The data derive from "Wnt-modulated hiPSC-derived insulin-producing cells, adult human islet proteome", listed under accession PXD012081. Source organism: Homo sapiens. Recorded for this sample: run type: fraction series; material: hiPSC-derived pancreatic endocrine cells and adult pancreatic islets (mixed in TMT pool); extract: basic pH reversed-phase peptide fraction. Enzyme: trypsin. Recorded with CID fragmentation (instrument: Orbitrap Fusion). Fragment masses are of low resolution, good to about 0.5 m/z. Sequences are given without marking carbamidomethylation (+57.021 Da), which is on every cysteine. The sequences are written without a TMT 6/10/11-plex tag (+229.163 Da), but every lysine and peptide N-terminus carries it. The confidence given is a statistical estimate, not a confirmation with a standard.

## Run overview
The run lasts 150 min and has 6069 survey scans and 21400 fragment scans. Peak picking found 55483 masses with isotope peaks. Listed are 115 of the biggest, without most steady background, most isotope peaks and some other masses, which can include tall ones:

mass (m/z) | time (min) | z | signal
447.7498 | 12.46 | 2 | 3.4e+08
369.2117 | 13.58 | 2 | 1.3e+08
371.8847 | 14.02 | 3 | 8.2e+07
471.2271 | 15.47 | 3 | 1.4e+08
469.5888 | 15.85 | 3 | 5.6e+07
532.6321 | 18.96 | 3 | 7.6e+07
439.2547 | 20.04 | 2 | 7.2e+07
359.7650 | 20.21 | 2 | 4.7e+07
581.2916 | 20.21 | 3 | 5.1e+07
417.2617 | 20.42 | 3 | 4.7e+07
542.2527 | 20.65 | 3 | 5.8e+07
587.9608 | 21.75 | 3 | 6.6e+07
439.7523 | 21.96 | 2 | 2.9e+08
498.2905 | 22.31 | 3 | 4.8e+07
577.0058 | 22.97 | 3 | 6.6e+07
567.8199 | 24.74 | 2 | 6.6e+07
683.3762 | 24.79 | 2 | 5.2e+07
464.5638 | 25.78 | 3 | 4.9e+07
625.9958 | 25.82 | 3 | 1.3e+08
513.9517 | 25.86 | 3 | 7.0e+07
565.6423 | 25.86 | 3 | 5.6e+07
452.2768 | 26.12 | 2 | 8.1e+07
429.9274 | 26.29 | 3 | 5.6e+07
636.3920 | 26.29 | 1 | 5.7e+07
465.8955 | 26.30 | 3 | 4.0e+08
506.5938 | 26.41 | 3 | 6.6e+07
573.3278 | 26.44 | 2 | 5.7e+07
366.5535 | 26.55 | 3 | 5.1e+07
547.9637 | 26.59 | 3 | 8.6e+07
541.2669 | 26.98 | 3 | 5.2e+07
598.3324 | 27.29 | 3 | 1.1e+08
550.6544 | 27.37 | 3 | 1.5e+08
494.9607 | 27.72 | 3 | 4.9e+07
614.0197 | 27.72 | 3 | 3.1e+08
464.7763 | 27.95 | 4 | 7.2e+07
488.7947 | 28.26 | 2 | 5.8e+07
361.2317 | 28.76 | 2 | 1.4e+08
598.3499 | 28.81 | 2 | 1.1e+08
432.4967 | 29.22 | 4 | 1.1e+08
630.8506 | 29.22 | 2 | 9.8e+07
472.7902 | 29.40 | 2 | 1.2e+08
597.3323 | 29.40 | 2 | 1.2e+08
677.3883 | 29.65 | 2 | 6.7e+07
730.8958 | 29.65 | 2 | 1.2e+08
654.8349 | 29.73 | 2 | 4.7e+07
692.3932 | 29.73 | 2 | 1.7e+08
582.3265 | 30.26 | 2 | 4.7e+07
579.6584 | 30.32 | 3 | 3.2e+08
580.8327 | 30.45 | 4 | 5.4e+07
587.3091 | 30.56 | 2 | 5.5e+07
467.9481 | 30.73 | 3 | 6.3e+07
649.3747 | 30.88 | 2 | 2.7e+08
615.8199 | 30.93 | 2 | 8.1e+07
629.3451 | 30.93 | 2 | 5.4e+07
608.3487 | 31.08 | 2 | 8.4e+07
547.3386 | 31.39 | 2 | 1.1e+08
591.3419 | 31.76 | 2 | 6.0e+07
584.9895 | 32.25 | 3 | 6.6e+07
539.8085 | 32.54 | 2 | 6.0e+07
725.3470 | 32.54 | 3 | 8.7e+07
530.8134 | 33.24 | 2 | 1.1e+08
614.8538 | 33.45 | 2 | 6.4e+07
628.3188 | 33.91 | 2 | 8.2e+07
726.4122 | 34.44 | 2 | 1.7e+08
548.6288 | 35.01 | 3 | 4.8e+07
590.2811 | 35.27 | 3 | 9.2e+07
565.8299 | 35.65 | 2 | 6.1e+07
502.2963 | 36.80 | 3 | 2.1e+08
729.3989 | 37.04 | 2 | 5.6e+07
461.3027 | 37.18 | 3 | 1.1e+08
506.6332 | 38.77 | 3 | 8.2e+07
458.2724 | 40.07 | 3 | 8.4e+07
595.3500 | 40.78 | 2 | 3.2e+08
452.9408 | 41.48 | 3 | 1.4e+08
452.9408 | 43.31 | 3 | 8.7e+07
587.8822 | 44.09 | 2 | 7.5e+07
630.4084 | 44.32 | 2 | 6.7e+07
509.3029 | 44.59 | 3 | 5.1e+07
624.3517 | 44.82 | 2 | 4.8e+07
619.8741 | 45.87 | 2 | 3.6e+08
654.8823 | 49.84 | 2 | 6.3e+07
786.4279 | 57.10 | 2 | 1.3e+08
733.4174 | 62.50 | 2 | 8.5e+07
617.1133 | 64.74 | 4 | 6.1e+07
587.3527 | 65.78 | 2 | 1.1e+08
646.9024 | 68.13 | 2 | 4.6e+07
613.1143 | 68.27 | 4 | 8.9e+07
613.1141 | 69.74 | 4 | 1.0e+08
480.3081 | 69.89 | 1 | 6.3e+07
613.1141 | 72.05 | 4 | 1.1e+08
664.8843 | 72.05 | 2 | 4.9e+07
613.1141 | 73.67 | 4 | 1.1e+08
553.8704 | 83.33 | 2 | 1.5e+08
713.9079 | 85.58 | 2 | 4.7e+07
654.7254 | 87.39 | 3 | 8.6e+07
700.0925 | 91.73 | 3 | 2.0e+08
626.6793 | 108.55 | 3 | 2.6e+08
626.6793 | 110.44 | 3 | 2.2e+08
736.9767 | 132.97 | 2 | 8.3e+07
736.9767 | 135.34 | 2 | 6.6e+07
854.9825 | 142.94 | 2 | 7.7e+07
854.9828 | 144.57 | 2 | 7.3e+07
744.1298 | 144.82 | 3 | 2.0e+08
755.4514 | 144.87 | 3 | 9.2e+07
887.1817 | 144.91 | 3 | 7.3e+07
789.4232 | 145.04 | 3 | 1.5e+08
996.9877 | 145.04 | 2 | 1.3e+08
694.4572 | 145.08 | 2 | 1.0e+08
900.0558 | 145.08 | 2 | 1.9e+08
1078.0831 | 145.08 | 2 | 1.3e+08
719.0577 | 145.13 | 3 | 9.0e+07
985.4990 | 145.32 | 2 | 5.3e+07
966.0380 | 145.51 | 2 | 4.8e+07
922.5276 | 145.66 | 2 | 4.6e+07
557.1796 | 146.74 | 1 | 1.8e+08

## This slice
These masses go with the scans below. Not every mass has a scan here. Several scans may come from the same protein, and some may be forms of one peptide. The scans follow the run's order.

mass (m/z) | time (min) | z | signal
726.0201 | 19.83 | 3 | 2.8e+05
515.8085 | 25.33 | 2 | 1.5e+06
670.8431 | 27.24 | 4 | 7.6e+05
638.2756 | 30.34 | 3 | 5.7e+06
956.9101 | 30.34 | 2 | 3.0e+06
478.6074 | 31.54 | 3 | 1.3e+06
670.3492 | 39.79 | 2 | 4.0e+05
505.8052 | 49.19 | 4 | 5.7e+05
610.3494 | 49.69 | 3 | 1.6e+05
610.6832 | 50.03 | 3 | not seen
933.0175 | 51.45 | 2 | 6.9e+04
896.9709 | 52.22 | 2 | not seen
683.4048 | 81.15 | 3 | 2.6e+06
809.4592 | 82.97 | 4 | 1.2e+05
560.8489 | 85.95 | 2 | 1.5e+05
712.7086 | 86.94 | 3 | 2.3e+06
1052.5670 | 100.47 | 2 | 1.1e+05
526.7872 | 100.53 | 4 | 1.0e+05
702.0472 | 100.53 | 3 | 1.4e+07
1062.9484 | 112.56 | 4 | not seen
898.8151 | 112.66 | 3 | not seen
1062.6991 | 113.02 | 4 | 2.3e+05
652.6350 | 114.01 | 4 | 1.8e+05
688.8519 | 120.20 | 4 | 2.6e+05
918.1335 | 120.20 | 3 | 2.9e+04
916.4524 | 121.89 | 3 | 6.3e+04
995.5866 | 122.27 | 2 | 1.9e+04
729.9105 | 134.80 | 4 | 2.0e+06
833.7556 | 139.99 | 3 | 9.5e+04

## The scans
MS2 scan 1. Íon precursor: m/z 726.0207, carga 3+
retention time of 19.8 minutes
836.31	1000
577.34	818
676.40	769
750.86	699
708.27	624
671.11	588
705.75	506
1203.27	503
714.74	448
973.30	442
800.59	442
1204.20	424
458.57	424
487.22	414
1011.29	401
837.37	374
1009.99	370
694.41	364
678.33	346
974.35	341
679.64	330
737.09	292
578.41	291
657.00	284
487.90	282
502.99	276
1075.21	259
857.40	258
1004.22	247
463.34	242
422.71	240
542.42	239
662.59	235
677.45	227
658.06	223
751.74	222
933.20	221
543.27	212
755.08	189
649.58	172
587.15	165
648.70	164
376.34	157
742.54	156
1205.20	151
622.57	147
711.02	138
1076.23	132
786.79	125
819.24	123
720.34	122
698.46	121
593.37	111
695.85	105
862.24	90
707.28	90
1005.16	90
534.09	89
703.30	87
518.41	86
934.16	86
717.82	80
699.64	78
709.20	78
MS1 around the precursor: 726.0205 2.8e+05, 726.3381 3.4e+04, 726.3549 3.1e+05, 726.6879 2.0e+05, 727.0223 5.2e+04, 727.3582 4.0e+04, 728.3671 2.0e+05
Peak identities: [(376.34, "y1"), (463.34, "y2"), (577.34, "y3"), (676.40, "y4"), (836.31, "y5"), (973.30, "y6"), (487.22, "y6^2+"), (587.15, "y8^2+"), (622.57, "y9^2+"), (678.33, "b3"), (862.24, "b5"), (933.20, "b6"), (1004.22, "b7"), (502.99, "b7^2+"), (671.11, "b10^2+"), (750.86, "b11^2+"), (800.59, "b12^2+"), (857.40, "b13^2+"), (593.37, "b9-18^2+"), (720.34, "precursor-18^3+"), (578.41, "y3 13C"), (677.45, "y4 13C"), (837.37, "y5 13C"), (934.16, "b6 13C"), (974.35, "y6 13C"), (1005.16, "b7 13C")]
Ranking:
- CQCPSAAAQHCVNSK (prob. 99%)

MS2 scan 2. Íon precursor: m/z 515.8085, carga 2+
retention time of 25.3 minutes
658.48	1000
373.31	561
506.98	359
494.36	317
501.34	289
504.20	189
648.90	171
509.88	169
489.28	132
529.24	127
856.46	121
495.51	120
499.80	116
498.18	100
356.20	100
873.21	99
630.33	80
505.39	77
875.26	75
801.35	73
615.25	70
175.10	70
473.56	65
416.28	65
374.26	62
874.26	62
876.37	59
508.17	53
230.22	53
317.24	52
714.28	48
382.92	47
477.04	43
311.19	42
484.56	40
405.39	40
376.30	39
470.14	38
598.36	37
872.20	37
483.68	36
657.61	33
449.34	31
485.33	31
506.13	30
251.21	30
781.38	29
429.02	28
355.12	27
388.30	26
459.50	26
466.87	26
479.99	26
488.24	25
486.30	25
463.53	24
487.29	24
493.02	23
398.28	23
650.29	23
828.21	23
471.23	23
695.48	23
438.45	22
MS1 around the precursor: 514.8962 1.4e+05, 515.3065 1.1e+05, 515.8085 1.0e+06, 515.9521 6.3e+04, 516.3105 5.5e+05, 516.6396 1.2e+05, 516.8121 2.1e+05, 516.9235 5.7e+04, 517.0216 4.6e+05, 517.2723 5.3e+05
Peak identities: [(175.10, "y1"), (373.31, "y3"), (615.25, "y5"), (317.24, "b1"), (416.28, "b2"), (529.24, "b3"), (658.48, "b4"), (856.46, "b6"), (356.20, "y3-17"), (598.36, "y5-17"), (398.28, "b2-18"), (388.30, "a2"), (501.34, "a3"), (630.33, "a4"), (506.98, "precursor-18^2+"), (374.26, "y3 13C")]
Ranking:
- SVLEPTR (prob. 99%)

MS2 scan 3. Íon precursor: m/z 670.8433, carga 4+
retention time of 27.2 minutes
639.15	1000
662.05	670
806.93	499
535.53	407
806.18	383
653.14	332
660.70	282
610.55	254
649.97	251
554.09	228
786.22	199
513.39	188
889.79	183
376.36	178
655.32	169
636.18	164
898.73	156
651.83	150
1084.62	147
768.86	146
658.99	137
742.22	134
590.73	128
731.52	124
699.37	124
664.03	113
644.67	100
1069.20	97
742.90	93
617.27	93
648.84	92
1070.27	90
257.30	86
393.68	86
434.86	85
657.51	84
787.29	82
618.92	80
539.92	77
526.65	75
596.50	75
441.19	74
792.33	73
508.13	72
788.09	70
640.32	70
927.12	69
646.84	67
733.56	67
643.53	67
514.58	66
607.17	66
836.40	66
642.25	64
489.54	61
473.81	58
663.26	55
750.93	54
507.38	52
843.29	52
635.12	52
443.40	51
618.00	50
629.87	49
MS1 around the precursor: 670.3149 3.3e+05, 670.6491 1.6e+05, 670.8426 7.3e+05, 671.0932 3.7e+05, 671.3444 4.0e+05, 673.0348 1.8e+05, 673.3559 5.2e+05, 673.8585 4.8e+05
Peak identities: [(376.36, "y1"), (513.39, "y2"), (257.30, "y2^2+"), (642.25, "y3"), (699.37, "y4"), (786.22, "y5"), (393.68, "y5^2+"), (443.40, "y6^2+"), (535.53, "y8^2+"), (731.52, "y11^2+"), (473.81, "b8^2+"), (554.09, "b9^2+"), (610.55, "b10^2+"), (660.70, "b11^2+"), (806.18, "b13^2+"), (898.73, "b15^2+"), (651.83, "b11-18^2+"), (733.56, "b12-18^2+"), (742.22, "y19^3+ or b12^2+"), (514.58, "y2 13C"), (787.29, "y5 13C")]
Ranking:
- RAGSSGNSCITYQPSVSGEHK (prob. 99%)

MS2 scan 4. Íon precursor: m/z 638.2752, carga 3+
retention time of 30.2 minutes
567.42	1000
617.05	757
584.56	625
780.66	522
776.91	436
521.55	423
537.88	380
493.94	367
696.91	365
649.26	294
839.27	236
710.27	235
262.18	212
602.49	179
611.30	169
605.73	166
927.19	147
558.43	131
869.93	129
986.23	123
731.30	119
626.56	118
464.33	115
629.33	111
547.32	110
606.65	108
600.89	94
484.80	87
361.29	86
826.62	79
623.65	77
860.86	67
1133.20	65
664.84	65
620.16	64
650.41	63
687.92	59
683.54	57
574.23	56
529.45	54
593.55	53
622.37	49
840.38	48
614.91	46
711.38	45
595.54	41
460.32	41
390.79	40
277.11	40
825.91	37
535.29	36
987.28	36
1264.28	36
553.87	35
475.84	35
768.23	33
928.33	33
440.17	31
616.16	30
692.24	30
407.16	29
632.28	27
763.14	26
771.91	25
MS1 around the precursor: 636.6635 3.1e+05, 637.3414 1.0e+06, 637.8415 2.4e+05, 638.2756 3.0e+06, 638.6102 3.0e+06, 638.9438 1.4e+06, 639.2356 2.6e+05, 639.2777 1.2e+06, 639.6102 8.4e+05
Peak identities: [(262.18, "y2"), (361.29, "y3"), (521.55, "y4"), (649.26, "y5"), (390.79, "y6^2+"), (927.19, "y7"), (464.33, "y7^2+"), (537.88, "y8^2+"), (602.49, "y9^2+"), (460.32, "b2"), (547.32, "b3"), (710.27, "b4"), (839.27, "b5"), (986.23, "b6"), (493.94, "b6^2+"), (567.42, "b7^2+"), (1264.28, "b8"), (696.91, "b9^2+"), (776.91, "b10^2+"), (869.93, "b12^2+"), (692.24, "b4-18"), (484.80, "b6-18^2+"), (558.43, "b7-18^2+"), (687.92, "b9-18^2+"), (860.86, "b12-18^2+"), (650.41, "y5 13C"), (711.38, "b4 13C"), (840.38, "b5 13C"), (928.33, "y7 13C"), (987.28, "b6 13C")]
Ranking:
- ETSYEM[+15.9949]M[+15.9949]MQCVSR (prob. 99%)

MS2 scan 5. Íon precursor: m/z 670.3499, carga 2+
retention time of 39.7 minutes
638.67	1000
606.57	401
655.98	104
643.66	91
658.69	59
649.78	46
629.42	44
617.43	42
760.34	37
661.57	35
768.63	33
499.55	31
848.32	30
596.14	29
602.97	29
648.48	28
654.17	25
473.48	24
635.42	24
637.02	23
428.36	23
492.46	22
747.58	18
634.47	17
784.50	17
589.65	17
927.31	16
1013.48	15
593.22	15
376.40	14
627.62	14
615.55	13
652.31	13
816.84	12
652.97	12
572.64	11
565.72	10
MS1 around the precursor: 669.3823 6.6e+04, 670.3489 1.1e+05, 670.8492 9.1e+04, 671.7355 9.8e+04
Peak identities: [(848.32, "y8"), (492.46, "b2")]
Ranking:
- M[+15.9949]DGLLM[+15.9949]VSGR (prob. 60%)

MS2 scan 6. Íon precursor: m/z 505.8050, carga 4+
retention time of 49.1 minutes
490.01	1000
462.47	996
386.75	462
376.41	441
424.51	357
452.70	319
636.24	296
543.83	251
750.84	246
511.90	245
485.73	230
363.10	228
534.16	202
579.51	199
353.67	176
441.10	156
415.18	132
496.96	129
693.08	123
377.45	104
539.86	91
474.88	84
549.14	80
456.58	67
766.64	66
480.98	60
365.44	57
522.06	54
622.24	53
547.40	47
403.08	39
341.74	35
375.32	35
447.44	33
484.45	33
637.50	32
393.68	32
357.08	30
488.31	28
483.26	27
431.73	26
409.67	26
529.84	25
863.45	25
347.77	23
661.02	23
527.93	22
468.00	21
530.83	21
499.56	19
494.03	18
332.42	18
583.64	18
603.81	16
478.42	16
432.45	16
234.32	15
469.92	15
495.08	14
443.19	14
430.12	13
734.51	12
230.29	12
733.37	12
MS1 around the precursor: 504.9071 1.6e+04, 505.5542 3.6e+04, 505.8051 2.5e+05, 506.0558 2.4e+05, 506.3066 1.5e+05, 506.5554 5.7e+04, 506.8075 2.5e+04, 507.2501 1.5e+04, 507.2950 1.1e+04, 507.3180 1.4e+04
Peak identities: [(376.41, "y1"), (468.00, "y6^2+"), (543.83, "b6^2+"), (363.10, "b6^3+"), (579.51, "b7^2+"), (386.75, "b7^3+"), (636.24, "b8^2+"), (424.51, "b8^3+"), (693.08, "b9^2+"), (462.47, "b9^3+"), (766.64, "b10^2+"), (549.14, "b11^3+"), (377.45, "y1 13C")]
Ranking:
- KGAM[+15.9949]SHALNFIK (prob. 99%)

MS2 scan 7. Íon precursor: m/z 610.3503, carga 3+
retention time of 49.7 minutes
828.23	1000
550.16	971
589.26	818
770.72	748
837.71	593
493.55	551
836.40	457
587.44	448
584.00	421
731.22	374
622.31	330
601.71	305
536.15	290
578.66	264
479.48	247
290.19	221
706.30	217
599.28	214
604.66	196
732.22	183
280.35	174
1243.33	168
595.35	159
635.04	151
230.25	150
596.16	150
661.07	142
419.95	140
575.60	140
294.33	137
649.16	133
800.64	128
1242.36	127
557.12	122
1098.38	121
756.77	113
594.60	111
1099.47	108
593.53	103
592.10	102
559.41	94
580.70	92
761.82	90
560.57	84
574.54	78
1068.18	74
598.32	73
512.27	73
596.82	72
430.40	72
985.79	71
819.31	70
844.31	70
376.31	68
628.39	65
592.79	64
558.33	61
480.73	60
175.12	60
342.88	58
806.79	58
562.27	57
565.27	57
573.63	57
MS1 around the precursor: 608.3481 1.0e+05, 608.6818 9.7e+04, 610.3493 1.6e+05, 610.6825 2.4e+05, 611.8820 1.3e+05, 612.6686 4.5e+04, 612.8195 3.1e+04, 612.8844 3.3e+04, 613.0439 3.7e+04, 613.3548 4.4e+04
Peak identities: [(175.12, "y1"), (290.19, "y2"), (731.22, "y6"), (844.31, "y7"), (573.63, "y10^2+"), (587.44, "b1"), (294.33, "b1^2+"), (342.88, "b2^2+"), (419.95, "b4^2+"), (985.79, "b5"), (493.55, "b5^2+"), (550.16, "b6^2+"), (598.32, "b7^2+"), (649.16, "b8^2+"), (706.30, "b9^2+"), (770.72, "b10^2+"), (828.23, "b11^2+"), (559.41, "a1"), (604.66, "precursor-18^3+"), (732.22, "y6 13C")]
Ranking:
- KPPGFLPTNEDR (prob. 99%)

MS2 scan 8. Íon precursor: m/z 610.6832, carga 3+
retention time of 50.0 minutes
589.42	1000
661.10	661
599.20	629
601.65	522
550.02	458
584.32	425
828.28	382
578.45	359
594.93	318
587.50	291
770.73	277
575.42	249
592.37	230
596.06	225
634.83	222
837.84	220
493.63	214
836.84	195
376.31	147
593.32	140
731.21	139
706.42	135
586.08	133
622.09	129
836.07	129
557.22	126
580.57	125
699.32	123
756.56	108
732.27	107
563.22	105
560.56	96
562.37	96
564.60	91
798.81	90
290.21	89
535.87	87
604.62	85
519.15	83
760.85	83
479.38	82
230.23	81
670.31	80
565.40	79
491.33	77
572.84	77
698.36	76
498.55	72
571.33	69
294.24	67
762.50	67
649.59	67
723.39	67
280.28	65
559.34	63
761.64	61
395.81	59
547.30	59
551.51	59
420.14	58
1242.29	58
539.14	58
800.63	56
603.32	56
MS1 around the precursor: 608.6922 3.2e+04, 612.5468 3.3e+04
Peak identities: [(290.21, "y2"), (731.21, "y6"), (622.09, "y11^2+"), (587.50, "b1"), (294.24, "b1^2+"), (493.63, "b5^2+"), (550.02, "b6^2+"), (706.42, "b9^2+"), (770.73, "b10^2+"), (828.28, "b11^2+"), (589.42, "b7-18^2+"), (559.34, "a1"), (604.62, "precursor-18^3+")]
Ranking:
- KPPGFLPTNEDR isolated at M+1 (prob. 95%)

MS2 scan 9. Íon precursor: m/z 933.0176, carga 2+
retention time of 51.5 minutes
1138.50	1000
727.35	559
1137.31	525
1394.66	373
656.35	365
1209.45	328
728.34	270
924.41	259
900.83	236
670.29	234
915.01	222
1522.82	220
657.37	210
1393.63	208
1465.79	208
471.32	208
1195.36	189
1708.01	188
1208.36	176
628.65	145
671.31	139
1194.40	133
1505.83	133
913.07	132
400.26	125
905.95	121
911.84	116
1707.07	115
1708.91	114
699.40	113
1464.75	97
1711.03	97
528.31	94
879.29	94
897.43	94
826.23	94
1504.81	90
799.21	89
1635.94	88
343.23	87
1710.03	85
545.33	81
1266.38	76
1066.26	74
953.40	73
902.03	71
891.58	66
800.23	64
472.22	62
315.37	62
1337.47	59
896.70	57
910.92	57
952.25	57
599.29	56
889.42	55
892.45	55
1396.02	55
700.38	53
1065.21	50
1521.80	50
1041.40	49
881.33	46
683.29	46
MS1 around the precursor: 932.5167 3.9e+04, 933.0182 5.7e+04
Peak identities: [(599.29, "y7"), (670.29, "y8"), (799.21, "y9"), (1137.31, "y13"), (1208.36, "y14"), (1521.80, "y17"), (343.23, "b1"), (528.31, "b3"), (656.35, "b4"), (727.35, "b5"), (881.33, "b7"), (952.25, "b8"), (1194.40, "b10"), (1464.75, "b14"), (315.37, "a1"), (699.40, "a5"), (400.26, "y4 or y9^2+"), (471.32, "b2 or y5"), (1393.63, "y16 or b13"), (728.34, "b5 13C")]
Ranking:
- LQGQAPGALEAGAAPAGR isolated at M+1 (prob. 98%)

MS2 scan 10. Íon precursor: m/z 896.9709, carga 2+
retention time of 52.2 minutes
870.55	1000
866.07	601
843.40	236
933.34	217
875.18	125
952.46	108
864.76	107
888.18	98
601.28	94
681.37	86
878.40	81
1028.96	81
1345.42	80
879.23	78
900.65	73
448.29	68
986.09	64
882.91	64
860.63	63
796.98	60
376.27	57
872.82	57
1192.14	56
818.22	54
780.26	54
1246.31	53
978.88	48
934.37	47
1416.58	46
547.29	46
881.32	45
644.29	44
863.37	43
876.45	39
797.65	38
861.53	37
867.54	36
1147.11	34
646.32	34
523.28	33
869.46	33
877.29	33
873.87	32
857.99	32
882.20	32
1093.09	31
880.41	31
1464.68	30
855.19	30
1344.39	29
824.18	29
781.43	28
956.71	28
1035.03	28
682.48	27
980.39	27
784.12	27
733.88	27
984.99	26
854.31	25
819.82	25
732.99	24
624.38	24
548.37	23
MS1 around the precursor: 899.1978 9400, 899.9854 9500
Peak identities: [(376.27, "y1"), (601.28, "y3"), (1464.68, "y10"), (644.29, "b4"), (933.34, "b6"), (843.40, "y5-17"), (888.18, "precursor-18^2+"), (934.37, "b6 13C")]
Ranking:
- VISDCECVPQK (prob. 99%)

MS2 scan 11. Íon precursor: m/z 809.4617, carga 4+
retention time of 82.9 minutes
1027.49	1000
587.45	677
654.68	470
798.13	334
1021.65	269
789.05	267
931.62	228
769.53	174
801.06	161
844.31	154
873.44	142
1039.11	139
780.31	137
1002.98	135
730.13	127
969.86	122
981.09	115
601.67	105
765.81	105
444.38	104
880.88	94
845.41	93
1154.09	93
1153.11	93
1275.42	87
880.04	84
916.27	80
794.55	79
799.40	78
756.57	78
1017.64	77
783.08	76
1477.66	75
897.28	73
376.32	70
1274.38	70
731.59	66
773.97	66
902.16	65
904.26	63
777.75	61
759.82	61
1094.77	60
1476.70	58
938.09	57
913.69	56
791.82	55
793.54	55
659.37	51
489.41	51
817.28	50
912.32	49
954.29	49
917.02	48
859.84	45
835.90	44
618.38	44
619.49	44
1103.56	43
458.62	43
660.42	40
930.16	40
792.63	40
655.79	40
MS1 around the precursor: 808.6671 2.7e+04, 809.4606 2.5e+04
Peak identities: [(376.32, "y1"), (489.41, "y2"), (618.38, "y3"), (844.31, "y5"), (780.31, "y7^2+"), (880.04, "y9^2+"), (981.09, "y11^2+"), (654.68, "y11^3+"), (1039.11, "y12^2+"), (1153.11, "y14^2+"), (659.37, "b4"), (817.28, "b6"), (1274.38, "b10"), (1476.70, "b12"), (1017.64, "b15^2+"), (798.13, "b16^3+"), (873.44, "b18^3+"), (916.27, "b19^3+"), (799.40, "b6-18"), (912.32, "b7-18"), (845.41, "y5 13C")]
Ranking:
- VDSQASITQDSDSIKKPEEIK (prob. 99%)

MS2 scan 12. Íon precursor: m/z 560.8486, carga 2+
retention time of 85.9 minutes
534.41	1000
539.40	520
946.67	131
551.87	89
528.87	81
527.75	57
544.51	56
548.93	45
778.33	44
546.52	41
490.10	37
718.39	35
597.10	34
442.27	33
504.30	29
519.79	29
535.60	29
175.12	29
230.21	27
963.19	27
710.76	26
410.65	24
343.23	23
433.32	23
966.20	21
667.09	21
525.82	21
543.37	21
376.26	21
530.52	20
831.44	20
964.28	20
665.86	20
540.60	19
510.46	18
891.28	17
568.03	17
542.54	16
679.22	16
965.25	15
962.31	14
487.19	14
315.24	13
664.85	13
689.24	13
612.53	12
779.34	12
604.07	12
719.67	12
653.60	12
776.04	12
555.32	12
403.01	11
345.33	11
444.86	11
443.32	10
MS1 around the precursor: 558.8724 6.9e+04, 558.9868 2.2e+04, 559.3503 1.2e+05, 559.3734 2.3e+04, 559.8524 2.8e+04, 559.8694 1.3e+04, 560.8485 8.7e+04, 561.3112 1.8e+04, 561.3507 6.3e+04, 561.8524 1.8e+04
Peak identities: [(175.12, "y1"), (778.33, "y6"), (343.23, "b1"), (442.27, "b2"), (718.39, "b4"), (831.44, "b5"), (946.67, "b6"), (551.87, "precursor-18^2+"), (443.32, "b2 13C"), (779.34, "y6 13C")]
Ranking:
- IVIYIDR (prob. 55%)
- LVLYIDR (prob. 25%)
I/L variants: identical fragment masses.

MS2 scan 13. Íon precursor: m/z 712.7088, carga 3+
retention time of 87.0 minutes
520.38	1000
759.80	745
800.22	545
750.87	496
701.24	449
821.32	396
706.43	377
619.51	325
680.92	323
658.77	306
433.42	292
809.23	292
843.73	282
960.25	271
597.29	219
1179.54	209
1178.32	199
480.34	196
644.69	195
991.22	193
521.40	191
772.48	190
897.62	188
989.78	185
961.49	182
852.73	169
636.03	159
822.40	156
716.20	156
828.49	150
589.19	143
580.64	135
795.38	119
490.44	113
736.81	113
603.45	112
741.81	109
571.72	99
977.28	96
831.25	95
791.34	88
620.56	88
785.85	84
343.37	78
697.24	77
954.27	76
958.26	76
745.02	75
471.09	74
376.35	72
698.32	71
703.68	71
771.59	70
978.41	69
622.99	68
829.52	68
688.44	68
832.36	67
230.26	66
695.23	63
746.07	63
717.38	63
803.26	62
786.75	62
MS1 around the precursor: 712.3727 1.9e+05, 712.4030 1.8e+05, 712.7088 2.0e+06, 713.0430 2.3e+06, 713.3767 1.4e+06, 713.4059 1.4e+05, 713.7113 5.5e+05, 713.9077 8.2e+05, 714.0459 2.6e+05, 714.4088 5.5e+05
Peak identities: [(376.35, "y1"), (433.42, "y2"), (520.38, "y3"), (619.51, "y4"), (706.43, "y5"), (821.32, "y6"), (589.19, "y8^2+"), (897.62, "y13^2+"), (343.37, "b1"), (490.44, "b2"), (603.45, "b3"), (658.77, "b8^2+"), (716.20, "b9^2+"), (759.80, "b10^2+"), (809.23, "b11^2+"), (852.73, "b12^2+"), (688.44, "y5-18"), (521.40, "y3 13C"), (620.56, "y4 13C"), (822.40, "y6 13C")]
Ranking:
- IFINNEW[+31.9898]HDSVSGK (prob. 90%)

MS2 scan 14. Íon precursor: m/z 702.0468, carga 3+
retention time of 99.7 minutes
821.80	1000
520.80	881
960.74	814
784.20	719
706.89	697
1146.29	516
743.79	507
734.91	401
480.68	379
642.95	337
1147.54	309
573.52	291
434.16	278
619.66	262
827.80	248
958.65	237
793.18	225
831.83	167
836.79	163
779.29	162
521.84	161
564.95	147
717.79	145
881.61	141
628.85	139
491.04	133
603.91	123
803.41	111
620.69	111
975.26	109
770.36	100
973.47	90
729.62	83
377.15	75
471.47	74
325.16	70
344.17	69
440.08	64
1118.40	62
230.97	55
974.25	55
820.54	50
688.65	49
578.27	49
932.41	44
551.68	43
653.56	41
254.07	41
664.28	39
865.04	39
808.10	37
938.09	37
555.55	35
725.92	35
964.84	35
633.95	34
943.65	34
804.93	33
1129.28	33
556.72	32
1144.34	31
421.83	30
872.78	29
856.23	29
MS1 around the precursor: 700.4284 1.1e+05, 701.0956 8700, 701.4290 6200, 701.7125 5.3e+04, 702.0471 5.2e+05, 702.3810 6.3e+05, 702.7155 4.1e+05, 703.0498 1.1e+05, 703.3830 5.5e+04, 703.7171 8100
Relative to scan 13, the neutral mass is about 31.99 Da lighter. Shared peaks include scan 13's y3, y4, y5 and y6. Moved by the same mass, divided by the ion's charge: that scan's b10^2+ to 743.79, b11^2+ to 793.18, b12^2+ to 836.79, y13^2+ to 881.61.
Peak identities: [(520.80, "y3"), (619.66, "y4"), (706.89, "y5"), (821.80, "y6"), (958.65, "y7"), (881.61, "y13^2+"), (717.79, "b4"), (831.83, "b5"), (960.74, "b6"), (743.79, "b10^2+"), (793.18, "b11^2+"), (836.79, "b12^2+"), (688.65, "y5-18"), (784.20, "b11-18^2+"), (827.80, "b12-18^2+"), (856.23, "b13-18^2+"), (521.84, "y3 13C"), (620.69, "y4 13C")]
Ranking:
- IFINNEWHDSVSGK (prob. 99%)

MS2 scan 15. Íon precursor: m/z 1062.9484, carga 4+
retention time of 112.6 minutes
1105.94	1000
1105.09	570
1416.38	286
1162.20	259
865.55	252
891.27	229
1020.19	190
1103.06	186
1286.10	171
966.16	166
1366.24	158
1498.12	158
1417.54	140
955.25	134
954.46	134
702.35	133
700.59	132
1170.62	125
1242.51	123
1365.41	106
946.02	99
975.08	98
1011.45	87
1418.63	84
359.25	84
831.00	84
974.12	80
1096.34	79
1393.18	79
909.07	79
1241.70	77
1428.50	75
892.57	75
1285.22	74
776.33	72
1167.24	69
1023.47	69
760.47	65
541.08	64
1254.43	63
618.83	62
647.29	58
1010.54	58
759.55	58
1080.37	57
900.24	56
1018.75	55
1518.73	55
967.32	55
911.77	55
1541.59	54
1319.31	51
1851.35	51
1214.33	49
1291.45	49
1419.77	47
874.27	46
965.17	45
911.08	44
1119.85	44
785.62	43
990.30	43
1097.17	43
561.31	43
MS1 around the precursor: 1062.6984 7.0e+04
Peak identities: [(359.25, "y3"), (647.29, "y5"), (776.33, "y6"), (891.27, "y7"), (990.30, "y8"), (911.77, "y16^2+"), (955.25, "y17^2+"), (1105.94, "y20^2+"), (1286.10, "y23^2+"), (1366.24, "y24^2+"), (1416.38, "y25^2+"), (1498.12, "y26^2+"), (1541.59, "y27^2+"), (702.35, "b4"), (865.55, "b5"), (1023.47, "b7"), (1080.37, "b8"), (1254.43, "b10"), (1518.73, "b12"), (1170.62, "b19^2+"), (1214.33, "b20^2+"), (1393.18, "b24^2+"), (1428.50, "b25^2+"), (561.31, "a3"), (1242.51, "y22^2+ or b21^2+")]
Ranking:
- AQCIYTGGSSYTCSCLPGFSGDGQ[+0.9840]ACQDVDECQPSR (prob. 45%)
- AQCIYTGGSSYTCSCLPGFSGDGQACQDVDECQPSR isolated at M+1 (prob. 30%)
- AQCIYTGGSSYTCSCLPGFSGDGQACQ[+0.9840]DVDECQPSR (prob. 15%)

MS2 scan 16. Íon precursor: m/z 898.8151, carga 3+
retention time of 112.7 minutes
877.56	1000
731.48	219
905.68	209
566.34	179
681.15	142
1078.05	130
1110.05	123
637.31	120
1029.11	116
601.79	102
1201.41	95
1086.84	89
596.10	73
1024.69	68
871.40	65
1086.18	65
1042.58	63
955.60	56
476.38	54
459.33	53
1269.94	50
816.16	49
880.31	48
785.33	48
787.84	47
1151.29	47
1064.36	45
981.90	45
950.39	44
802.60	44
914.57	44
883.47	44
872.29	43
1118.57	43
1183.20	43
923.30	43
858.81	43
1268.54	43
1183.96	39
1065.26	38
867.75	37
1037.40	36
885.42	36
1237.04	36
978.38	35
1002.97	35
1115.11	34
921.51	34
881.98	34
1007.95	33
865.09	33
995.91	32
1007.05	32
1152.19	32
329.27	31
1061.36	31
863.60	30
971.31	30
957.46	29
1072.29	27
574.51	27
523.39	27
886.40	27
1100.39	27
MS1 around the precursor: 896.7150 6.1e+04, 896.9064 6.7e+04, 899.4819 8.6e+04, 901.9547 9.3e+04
Peak identities: [(523.39, "y2"), (955.60, "y12^2+"), (637.31, "y12^3+"), (1110.05, "y15^2+"), (329.27, "b1"), (476.38, "b2"), (785.33, "b5"), (914.57, "b6"), (1029.11, "b14^2+"), (1086.84, "b15^2+"), (1078.05, "b15-17^2+ or b15-18^2+")]
Ranking:
- VFPPDEIEQVSNKDDM[+15.9949]K (prob. 90%)

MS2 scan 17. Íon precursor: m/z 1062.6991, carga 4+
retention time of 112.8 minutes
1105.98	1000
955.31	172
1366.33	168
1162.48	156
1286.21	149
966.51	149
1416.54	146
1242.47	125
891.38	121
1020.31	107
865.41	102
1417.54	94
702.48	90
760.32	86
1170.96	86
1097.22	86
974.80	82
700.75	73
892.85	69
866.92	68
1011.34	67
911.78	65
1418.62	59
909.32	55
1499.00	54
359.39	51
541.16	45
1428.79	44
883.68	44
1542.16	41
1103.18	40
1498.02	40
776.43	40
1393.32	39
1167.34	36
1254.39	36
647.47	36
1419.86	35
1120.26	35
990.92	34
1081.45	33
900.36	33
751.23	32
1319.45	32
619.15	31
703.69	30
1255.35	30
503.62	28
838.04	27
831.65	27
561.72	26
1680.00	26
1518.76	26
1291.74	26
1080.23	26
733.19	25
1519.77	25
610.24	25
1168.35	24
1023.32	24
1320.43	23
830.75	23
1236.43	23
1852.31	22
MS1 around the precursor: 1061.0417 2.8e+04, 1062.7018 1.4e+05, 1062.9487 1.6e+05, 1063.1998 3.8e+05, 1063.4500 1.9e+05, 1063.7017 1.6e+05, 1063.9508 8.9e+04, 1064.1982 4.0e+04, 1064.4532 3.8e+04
Peak identities: [(776.43, "y6"), (891.38, "y7"), (955.31, "y17^2+"), (1162.48, "y21^2+"), (1416.54, "y25^2+"), (702.48, "b4"), (865.41, "b5"), (966.51, "b6"), (1518.76, "b12"), (760.32, "b12^2+"), (1097.22, "b18^2+"), (1170.96, "b19^2+"), (1242.47, "b21^2+ or y22^2+"), (1519.77, "b12 13C")]
Ranking:
- AQCIYTGGSSYTCSCLPGFSGDGQACQDVDECQPSR (prob. 99%)

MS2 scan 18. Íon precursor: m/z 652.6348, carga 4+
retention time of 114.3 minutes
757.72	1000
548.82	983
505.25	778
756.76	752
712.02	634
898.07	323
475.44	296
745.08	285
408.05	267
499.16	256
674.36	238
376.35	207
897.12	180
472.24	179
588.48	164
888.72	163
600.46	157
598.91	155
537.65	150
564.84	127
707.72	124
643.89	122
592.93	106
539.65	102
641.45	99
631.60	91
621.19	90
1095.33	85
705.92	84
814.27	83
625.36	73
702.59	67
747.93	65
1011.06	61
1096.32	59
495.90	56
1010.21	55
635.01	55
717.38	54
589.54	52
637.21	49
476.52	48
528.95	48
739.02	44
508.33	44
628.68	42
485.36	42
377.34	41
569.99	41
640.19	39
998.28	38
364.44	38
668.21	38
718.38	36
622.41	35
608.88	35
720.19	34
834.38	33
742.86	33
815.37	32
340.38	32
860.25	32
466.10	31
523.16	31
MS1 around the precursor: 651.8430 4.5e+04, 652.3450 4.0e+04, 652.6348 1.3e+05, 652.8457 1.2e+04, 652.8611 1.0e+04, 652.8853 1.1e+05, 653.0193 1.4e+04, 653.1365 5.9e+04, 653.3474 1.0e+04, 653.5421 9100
Peak identities: [(376.35, "y1"), (475.44, "y2"), (588.48, "y3"), (717.38, "y4"), (408.05, "y5^2+"), (548.82, "y8^2+"), (707.72, "b8^2+"), (472.24, "b8^3+"), (756.76, "b9^2+"), (505.25, "b9^3+"), (537.65, "b10^3+"), (598.91, "b12^3+"), (674.36, "b14^3+"), (712.02, "b15^3+"), (745.08, "b16^3+"), (485.36, "b2-18"), (888.72, "b12-18^2+"), (377.34, "y1 13C"), (476.52, "y2 13C"), (589.54, "y3 13C")]
Ranking:
- CLHSLTDKVPPSPELVK (prob. 99%)

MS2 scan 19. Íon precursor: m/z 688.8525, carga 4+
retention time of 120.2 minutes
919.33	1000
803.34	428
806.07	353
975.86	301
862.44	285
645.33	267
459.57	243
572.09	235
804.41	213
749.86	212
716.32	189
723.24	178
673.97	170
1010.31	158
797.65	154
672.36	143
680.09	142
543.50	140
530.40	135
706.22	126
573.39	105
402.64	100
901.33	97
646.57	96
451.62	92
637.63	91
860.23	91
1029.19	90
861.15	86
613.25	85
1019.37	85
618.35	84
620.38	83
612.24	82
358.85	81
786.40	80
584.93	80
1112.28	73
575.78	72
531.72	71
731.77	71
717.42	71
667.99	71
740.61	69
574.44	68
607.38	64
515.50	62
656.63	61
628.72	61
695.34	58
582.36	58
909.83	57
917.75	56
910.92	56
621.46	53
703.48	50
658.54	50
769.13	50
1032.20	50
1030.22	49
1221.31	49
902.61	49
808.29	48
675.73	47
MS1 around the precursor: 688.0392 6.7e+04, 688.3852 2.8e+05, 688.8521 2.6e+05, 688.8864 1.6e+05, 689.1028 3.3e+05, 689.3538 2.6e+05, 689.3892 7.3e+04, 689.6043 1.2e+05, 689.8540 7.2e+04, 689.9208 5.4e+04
Peak identities: [(530.40, "y4"), (645.33, "y5"), (716.32, "y6"), (358.85, "y6^2+"), (803.34, "y7"), (637.63, "y12^2+"), (706.22, "y13^2+"), (806.07, "y15^2+"), (862.44, "y16^2+"), (618.35, "y17^3+"), (543.50, "b3"), (672.36, "b4"), (786.40, "b5"), (901.33, "b6"), (797.65, "b13^2+"), (919.33, "b15^2+"), (975.86, "b16^2+"), (1019.37, "b17^2+"), (1112.28, "b19^2+"), (1221.31, "b21^2+"), (860.23, "b22^3+"), (717.42, "y6 13C"), (804.41, "y7 13C")]
Ranking:
- SLLENDQLLSHGGQDLSADAFHR (prob. 99%)

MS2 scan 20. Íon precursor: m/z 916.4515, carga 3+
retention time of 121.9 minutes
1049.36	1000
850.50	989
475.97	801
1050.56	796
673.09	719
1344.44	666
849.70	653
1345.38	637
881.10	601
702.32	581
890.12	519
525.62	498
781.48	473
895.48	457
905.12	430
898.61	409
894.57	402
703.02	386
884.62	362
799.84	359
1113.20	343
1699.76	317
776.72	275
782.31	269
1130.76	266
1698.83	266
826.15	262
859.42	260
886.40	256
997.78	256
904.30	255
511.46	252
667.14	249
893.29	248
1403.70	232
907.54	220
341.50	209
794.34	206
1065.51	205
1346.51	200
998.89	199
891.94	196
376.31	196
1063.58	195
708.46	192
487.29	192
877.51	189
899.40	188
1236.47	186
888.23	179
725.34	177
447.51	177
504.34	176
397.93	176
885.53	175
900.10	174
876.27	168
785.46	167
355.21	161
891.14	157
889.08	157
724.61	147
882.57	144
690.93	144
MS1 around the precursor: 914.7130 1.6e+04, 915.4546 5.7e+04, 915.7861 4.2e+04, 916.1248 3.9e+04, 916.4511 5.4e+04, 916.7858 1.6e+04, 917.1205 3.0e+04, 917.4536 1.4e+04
Peak identities: [(905.12, "y8"), (1344.44, "y13"), (673.09, "y13^2+"), (708.46, "y14^2+"), (1698.83, "y16"), (849.70, "y16^2+"), (487.29, "b3"), (341.50, "b5^2+"), (794.34, "b6"), (893.29, "b7"), (447.51, "b7^2+"), (475.97, "b8^2+"), (1049.36, "b9"), (525.62, "b9^2+"), (667.14, "b11^2+"), (1403.70, "b12"), (702.32, "b12^2+"), (1236.47, "b23^2+"), (888.23, "y8-17"), (397.93, "b6^2+ or b2-18"), (1130.76, "b21^2+ or y22^2+"), (1345.38, "y13 13C"), (1699.76, "y16 13C")]
Ranking:
- EGAHGLVGVPWAPGGDLEGCAPDTR (prob. 99%)

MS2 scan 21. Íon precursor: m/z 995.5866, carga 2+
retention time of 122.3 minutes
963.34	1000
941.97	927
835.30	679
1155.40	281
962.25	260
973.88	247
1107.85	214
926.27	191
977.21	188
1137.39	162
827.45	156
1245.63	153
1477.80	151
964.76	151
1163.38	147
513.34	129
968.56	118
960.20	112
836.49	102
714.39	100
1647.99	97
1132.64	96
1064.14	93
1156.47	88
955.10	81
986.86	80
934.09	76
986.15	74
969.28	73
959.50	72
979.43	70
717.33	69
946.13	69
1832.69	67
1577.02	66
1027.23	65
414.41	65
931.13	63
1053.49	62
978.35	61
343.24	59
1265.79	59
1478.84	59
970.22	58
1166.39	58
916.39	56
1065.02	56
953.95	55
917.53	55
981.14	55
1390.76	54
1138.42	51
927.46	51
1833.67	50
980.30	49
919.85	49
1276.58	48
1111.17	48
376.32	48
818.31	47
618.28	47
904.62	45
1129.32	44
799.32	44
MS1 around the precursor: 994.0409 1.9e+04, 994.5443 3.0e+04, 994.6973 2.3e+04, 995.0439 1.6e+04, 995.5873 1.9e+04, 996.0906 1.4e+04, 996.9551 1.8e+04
Peak identities: [(835.30, "y8"), (963.34, "y9"), (1163.38, "y11"), (1276.58, "y12"), (1390.76, "y13"), (1577.02, "y15"), (1647.99, "y16"), (343.24, "b1"), (414.41, "b2"), (714.39, "b5"), (827.45, "b6"), (926.27, "b7"), (1155.40, "b9"), (818.31, "y8-17"), (799.32, "a6"), (513.34, "b3 or y5"), (1477.80, "y14 or b12"), (986.86, "precursor-18^2+"), (836.49, "y8 13C"), (927.46, "b7 13C"), (1156.47, "b9 13C")]
Ranking:
- IAVSNIVTQPPQPGAIR (prob. 99%)

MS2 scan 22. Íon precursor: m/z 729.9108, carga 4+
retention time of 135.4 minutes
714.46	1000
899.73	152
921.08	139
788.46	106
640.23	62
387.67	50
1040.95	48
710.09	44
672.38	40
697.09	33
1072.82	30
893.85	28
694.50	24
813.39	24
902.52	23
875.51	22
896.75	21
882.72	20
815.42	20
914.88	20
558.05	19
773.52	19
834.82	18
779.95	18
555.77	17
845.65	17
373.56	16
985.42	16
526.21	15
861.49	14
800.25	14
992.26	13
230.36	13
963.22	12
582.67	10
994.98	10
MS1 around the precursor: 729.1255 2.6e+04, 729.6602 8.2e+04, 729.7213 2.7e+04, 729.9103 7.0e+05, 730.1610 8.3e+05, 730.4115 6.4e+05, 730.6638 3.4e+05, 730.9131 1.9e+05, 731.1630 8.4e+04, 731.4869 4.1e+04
Peak identities: [(815.42, "y4"), (1072.82, "y16^2+"), (882.72, "b16^3+")]
Ranking:
- WKPPM[+15.9949]IDNPSYQGIWKPR (prob. 90%)

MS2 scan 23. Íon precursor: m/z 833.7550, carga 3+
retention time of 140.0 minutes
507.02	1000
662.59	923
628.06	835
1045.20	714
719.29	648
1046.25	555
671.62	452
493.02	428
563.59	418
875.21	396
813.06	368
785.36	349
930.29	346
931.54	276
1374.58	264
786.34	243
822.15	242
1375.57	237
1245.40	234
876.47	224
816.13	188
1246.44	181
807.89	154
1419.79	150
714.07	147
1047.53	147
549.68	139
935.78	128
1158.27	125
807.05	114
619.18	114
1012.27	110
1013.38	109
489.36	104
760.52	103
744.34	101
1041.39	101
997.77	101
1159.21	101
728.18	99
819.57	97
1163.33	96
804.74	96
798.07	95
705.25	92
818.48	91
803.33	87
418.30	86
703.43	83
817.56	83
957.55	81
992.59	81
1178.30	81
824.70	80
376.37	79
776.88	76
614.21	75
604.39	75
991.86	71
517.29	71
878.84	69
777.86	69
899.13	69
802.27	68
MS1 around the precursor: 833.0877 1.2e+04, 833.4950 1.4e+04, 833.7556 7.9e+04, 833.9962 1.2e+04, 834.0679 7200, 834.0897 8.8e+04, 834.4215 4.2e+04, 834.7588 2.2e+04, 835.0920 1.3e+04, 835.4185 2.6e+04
Peak identities: [(517.29, "y4"), (930.29, "y8"), (1045.20, "y9"), (1158.27, "y10"), (1245.40, "y11"), (1374.58, "y12"), (813.06, "y14^2+"), (899.13, "y16^2+"), (604.39, "b3"), (875.21, "b6"), (1012.27, "b7"), (507.02, "b7^2+"), (563.59, "b8^2+"), (628.06, "b9^2+"), (671.62, "b10^2+"), (728.18, "b11^2+"), (785.36, "b12^2+"), (878.84, "b14^2+"), (935.78, "b15^2+"), (991.86, "b16^2+"), (1041.39, "b17^2+"), (1163.33, "b19^2+"), (614.21, "y11-18^2+"), (744.34, "y6 or y13^2+"), (1046.25, "y9 13C"), (1159.21, "y10 13C"), (1246.44, "y11 13C"), (1375.57, "y12 13C")]
Ranking:
- TICVGDHIESIN[+0.9840]GENIVGWR (prob. 95%)

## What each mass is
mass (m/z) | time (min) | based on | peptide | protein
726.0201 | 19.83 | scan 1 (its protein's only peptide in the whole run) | CQCPSAAAQHCVNSK | ITGB8 (rests on one peptide)
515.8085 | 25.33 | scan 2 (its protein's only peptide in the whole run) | SVLEPTR | METTL9 (rests on one peptide)
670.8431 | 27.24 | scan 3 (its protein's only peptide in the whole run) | RAGSSGNSCITYQPSVSGEHK | PIP5K1A (rests on one peptide)
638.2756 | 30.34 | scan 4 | ETSYEM[+15.9949]M[+15.9949]MQCVSR | MTCH1
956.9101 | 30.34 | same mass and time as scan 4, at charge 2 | ETSYEM[+15.9949]M[+15.9949]MQCVSR | MTCH1
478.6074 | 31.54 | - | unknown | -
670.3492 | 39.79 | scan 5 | M[+15.9949]DGLLM[+15.9949]VSGR (uncertain) | DIP2B, if the peptide is right
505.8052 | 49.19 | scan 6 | KGAM[+15.9949]SHALNFIK | VIL1
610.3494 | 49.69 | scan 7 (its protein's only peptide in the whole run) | KPPGFLPTNEDR | SLC5A5 (rests on one peptide)
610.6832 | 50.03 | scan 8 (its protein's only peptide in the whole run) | KPPGFLPTNEDR isolated at M+1 | SLC5A5 (rests on one peptide)
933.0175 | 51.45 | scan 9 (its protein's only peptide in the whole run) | LQGQAPGALEAGAAPAGR isolated at M+1 | ZGPAT (rests on one peptide)
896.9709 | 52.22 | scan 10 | VISDCECVPQK | HAUS6
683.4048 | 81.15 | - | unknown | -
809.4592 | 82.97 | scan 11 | VDSQASITQDSDSIKKPEEIK | NIPBL
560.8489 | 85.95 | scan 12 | IVIYIDR (uncertain) | TFIP11 (or a close relative), if the peptide is right
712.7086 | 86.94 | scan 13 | IFINNEW[+31.9898]HDSVSGK | ALDH1A1
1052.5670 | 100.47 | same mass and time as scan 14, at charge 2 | IFINNEWHDSVSGK | ALDH1A1
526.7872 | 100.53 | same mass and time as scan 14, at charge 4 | IFINNEWHDSVSGK | ALDH1A1
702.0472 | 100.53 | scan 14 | IFINNEWHDSVSGK | ALDH1A1
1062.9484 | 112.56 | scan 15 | AQCIYTGGSSYTCSCLPGFSGDGQ[+0.9840]ACQDVDECQPSR (modification uncertain) | NID1
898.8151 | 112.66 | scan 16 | VFPPDEIEQVSNKDDM[+15.9949]K | MTCH1
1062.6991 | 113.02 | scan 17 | AQCIYTGGSSYTCSCLPGFSGDGQACQDVDECQPSR | NID1
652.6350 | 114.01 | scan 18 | CLHSLTDKVPPSPELVK | SYMPK
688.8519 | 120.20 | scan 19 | SLLENDQLLSHGGQDLSADAFHR | TFIP11
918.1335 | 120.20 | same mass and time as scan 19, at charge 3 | SLLENDQLLSHGGQDLSADAFHR | TFIP11
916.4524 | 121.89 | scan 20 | EGAHGLVGVPWAPGGDLEGCAPDTR | RNF149
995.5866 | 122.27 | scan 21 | IAVSNIVTQPPQPGAIR | TRAPPC8
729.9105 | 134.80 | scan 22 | WKPPM[+15.9949]IDNPSYQGIWKPR | CANX
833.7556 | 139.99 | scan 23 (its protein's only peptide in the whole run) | TICVGDHIESIN[+0.9840]GENIVGWR | GIPC2 (rests on one peptide)

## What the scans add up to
- Scans 4 and 16: 2 peptides of Mitochondrial carrier homolog 1 (MTCH1, Q9NZJ7). These scans cover residues 172-188 and 197-209 of its 389 residues.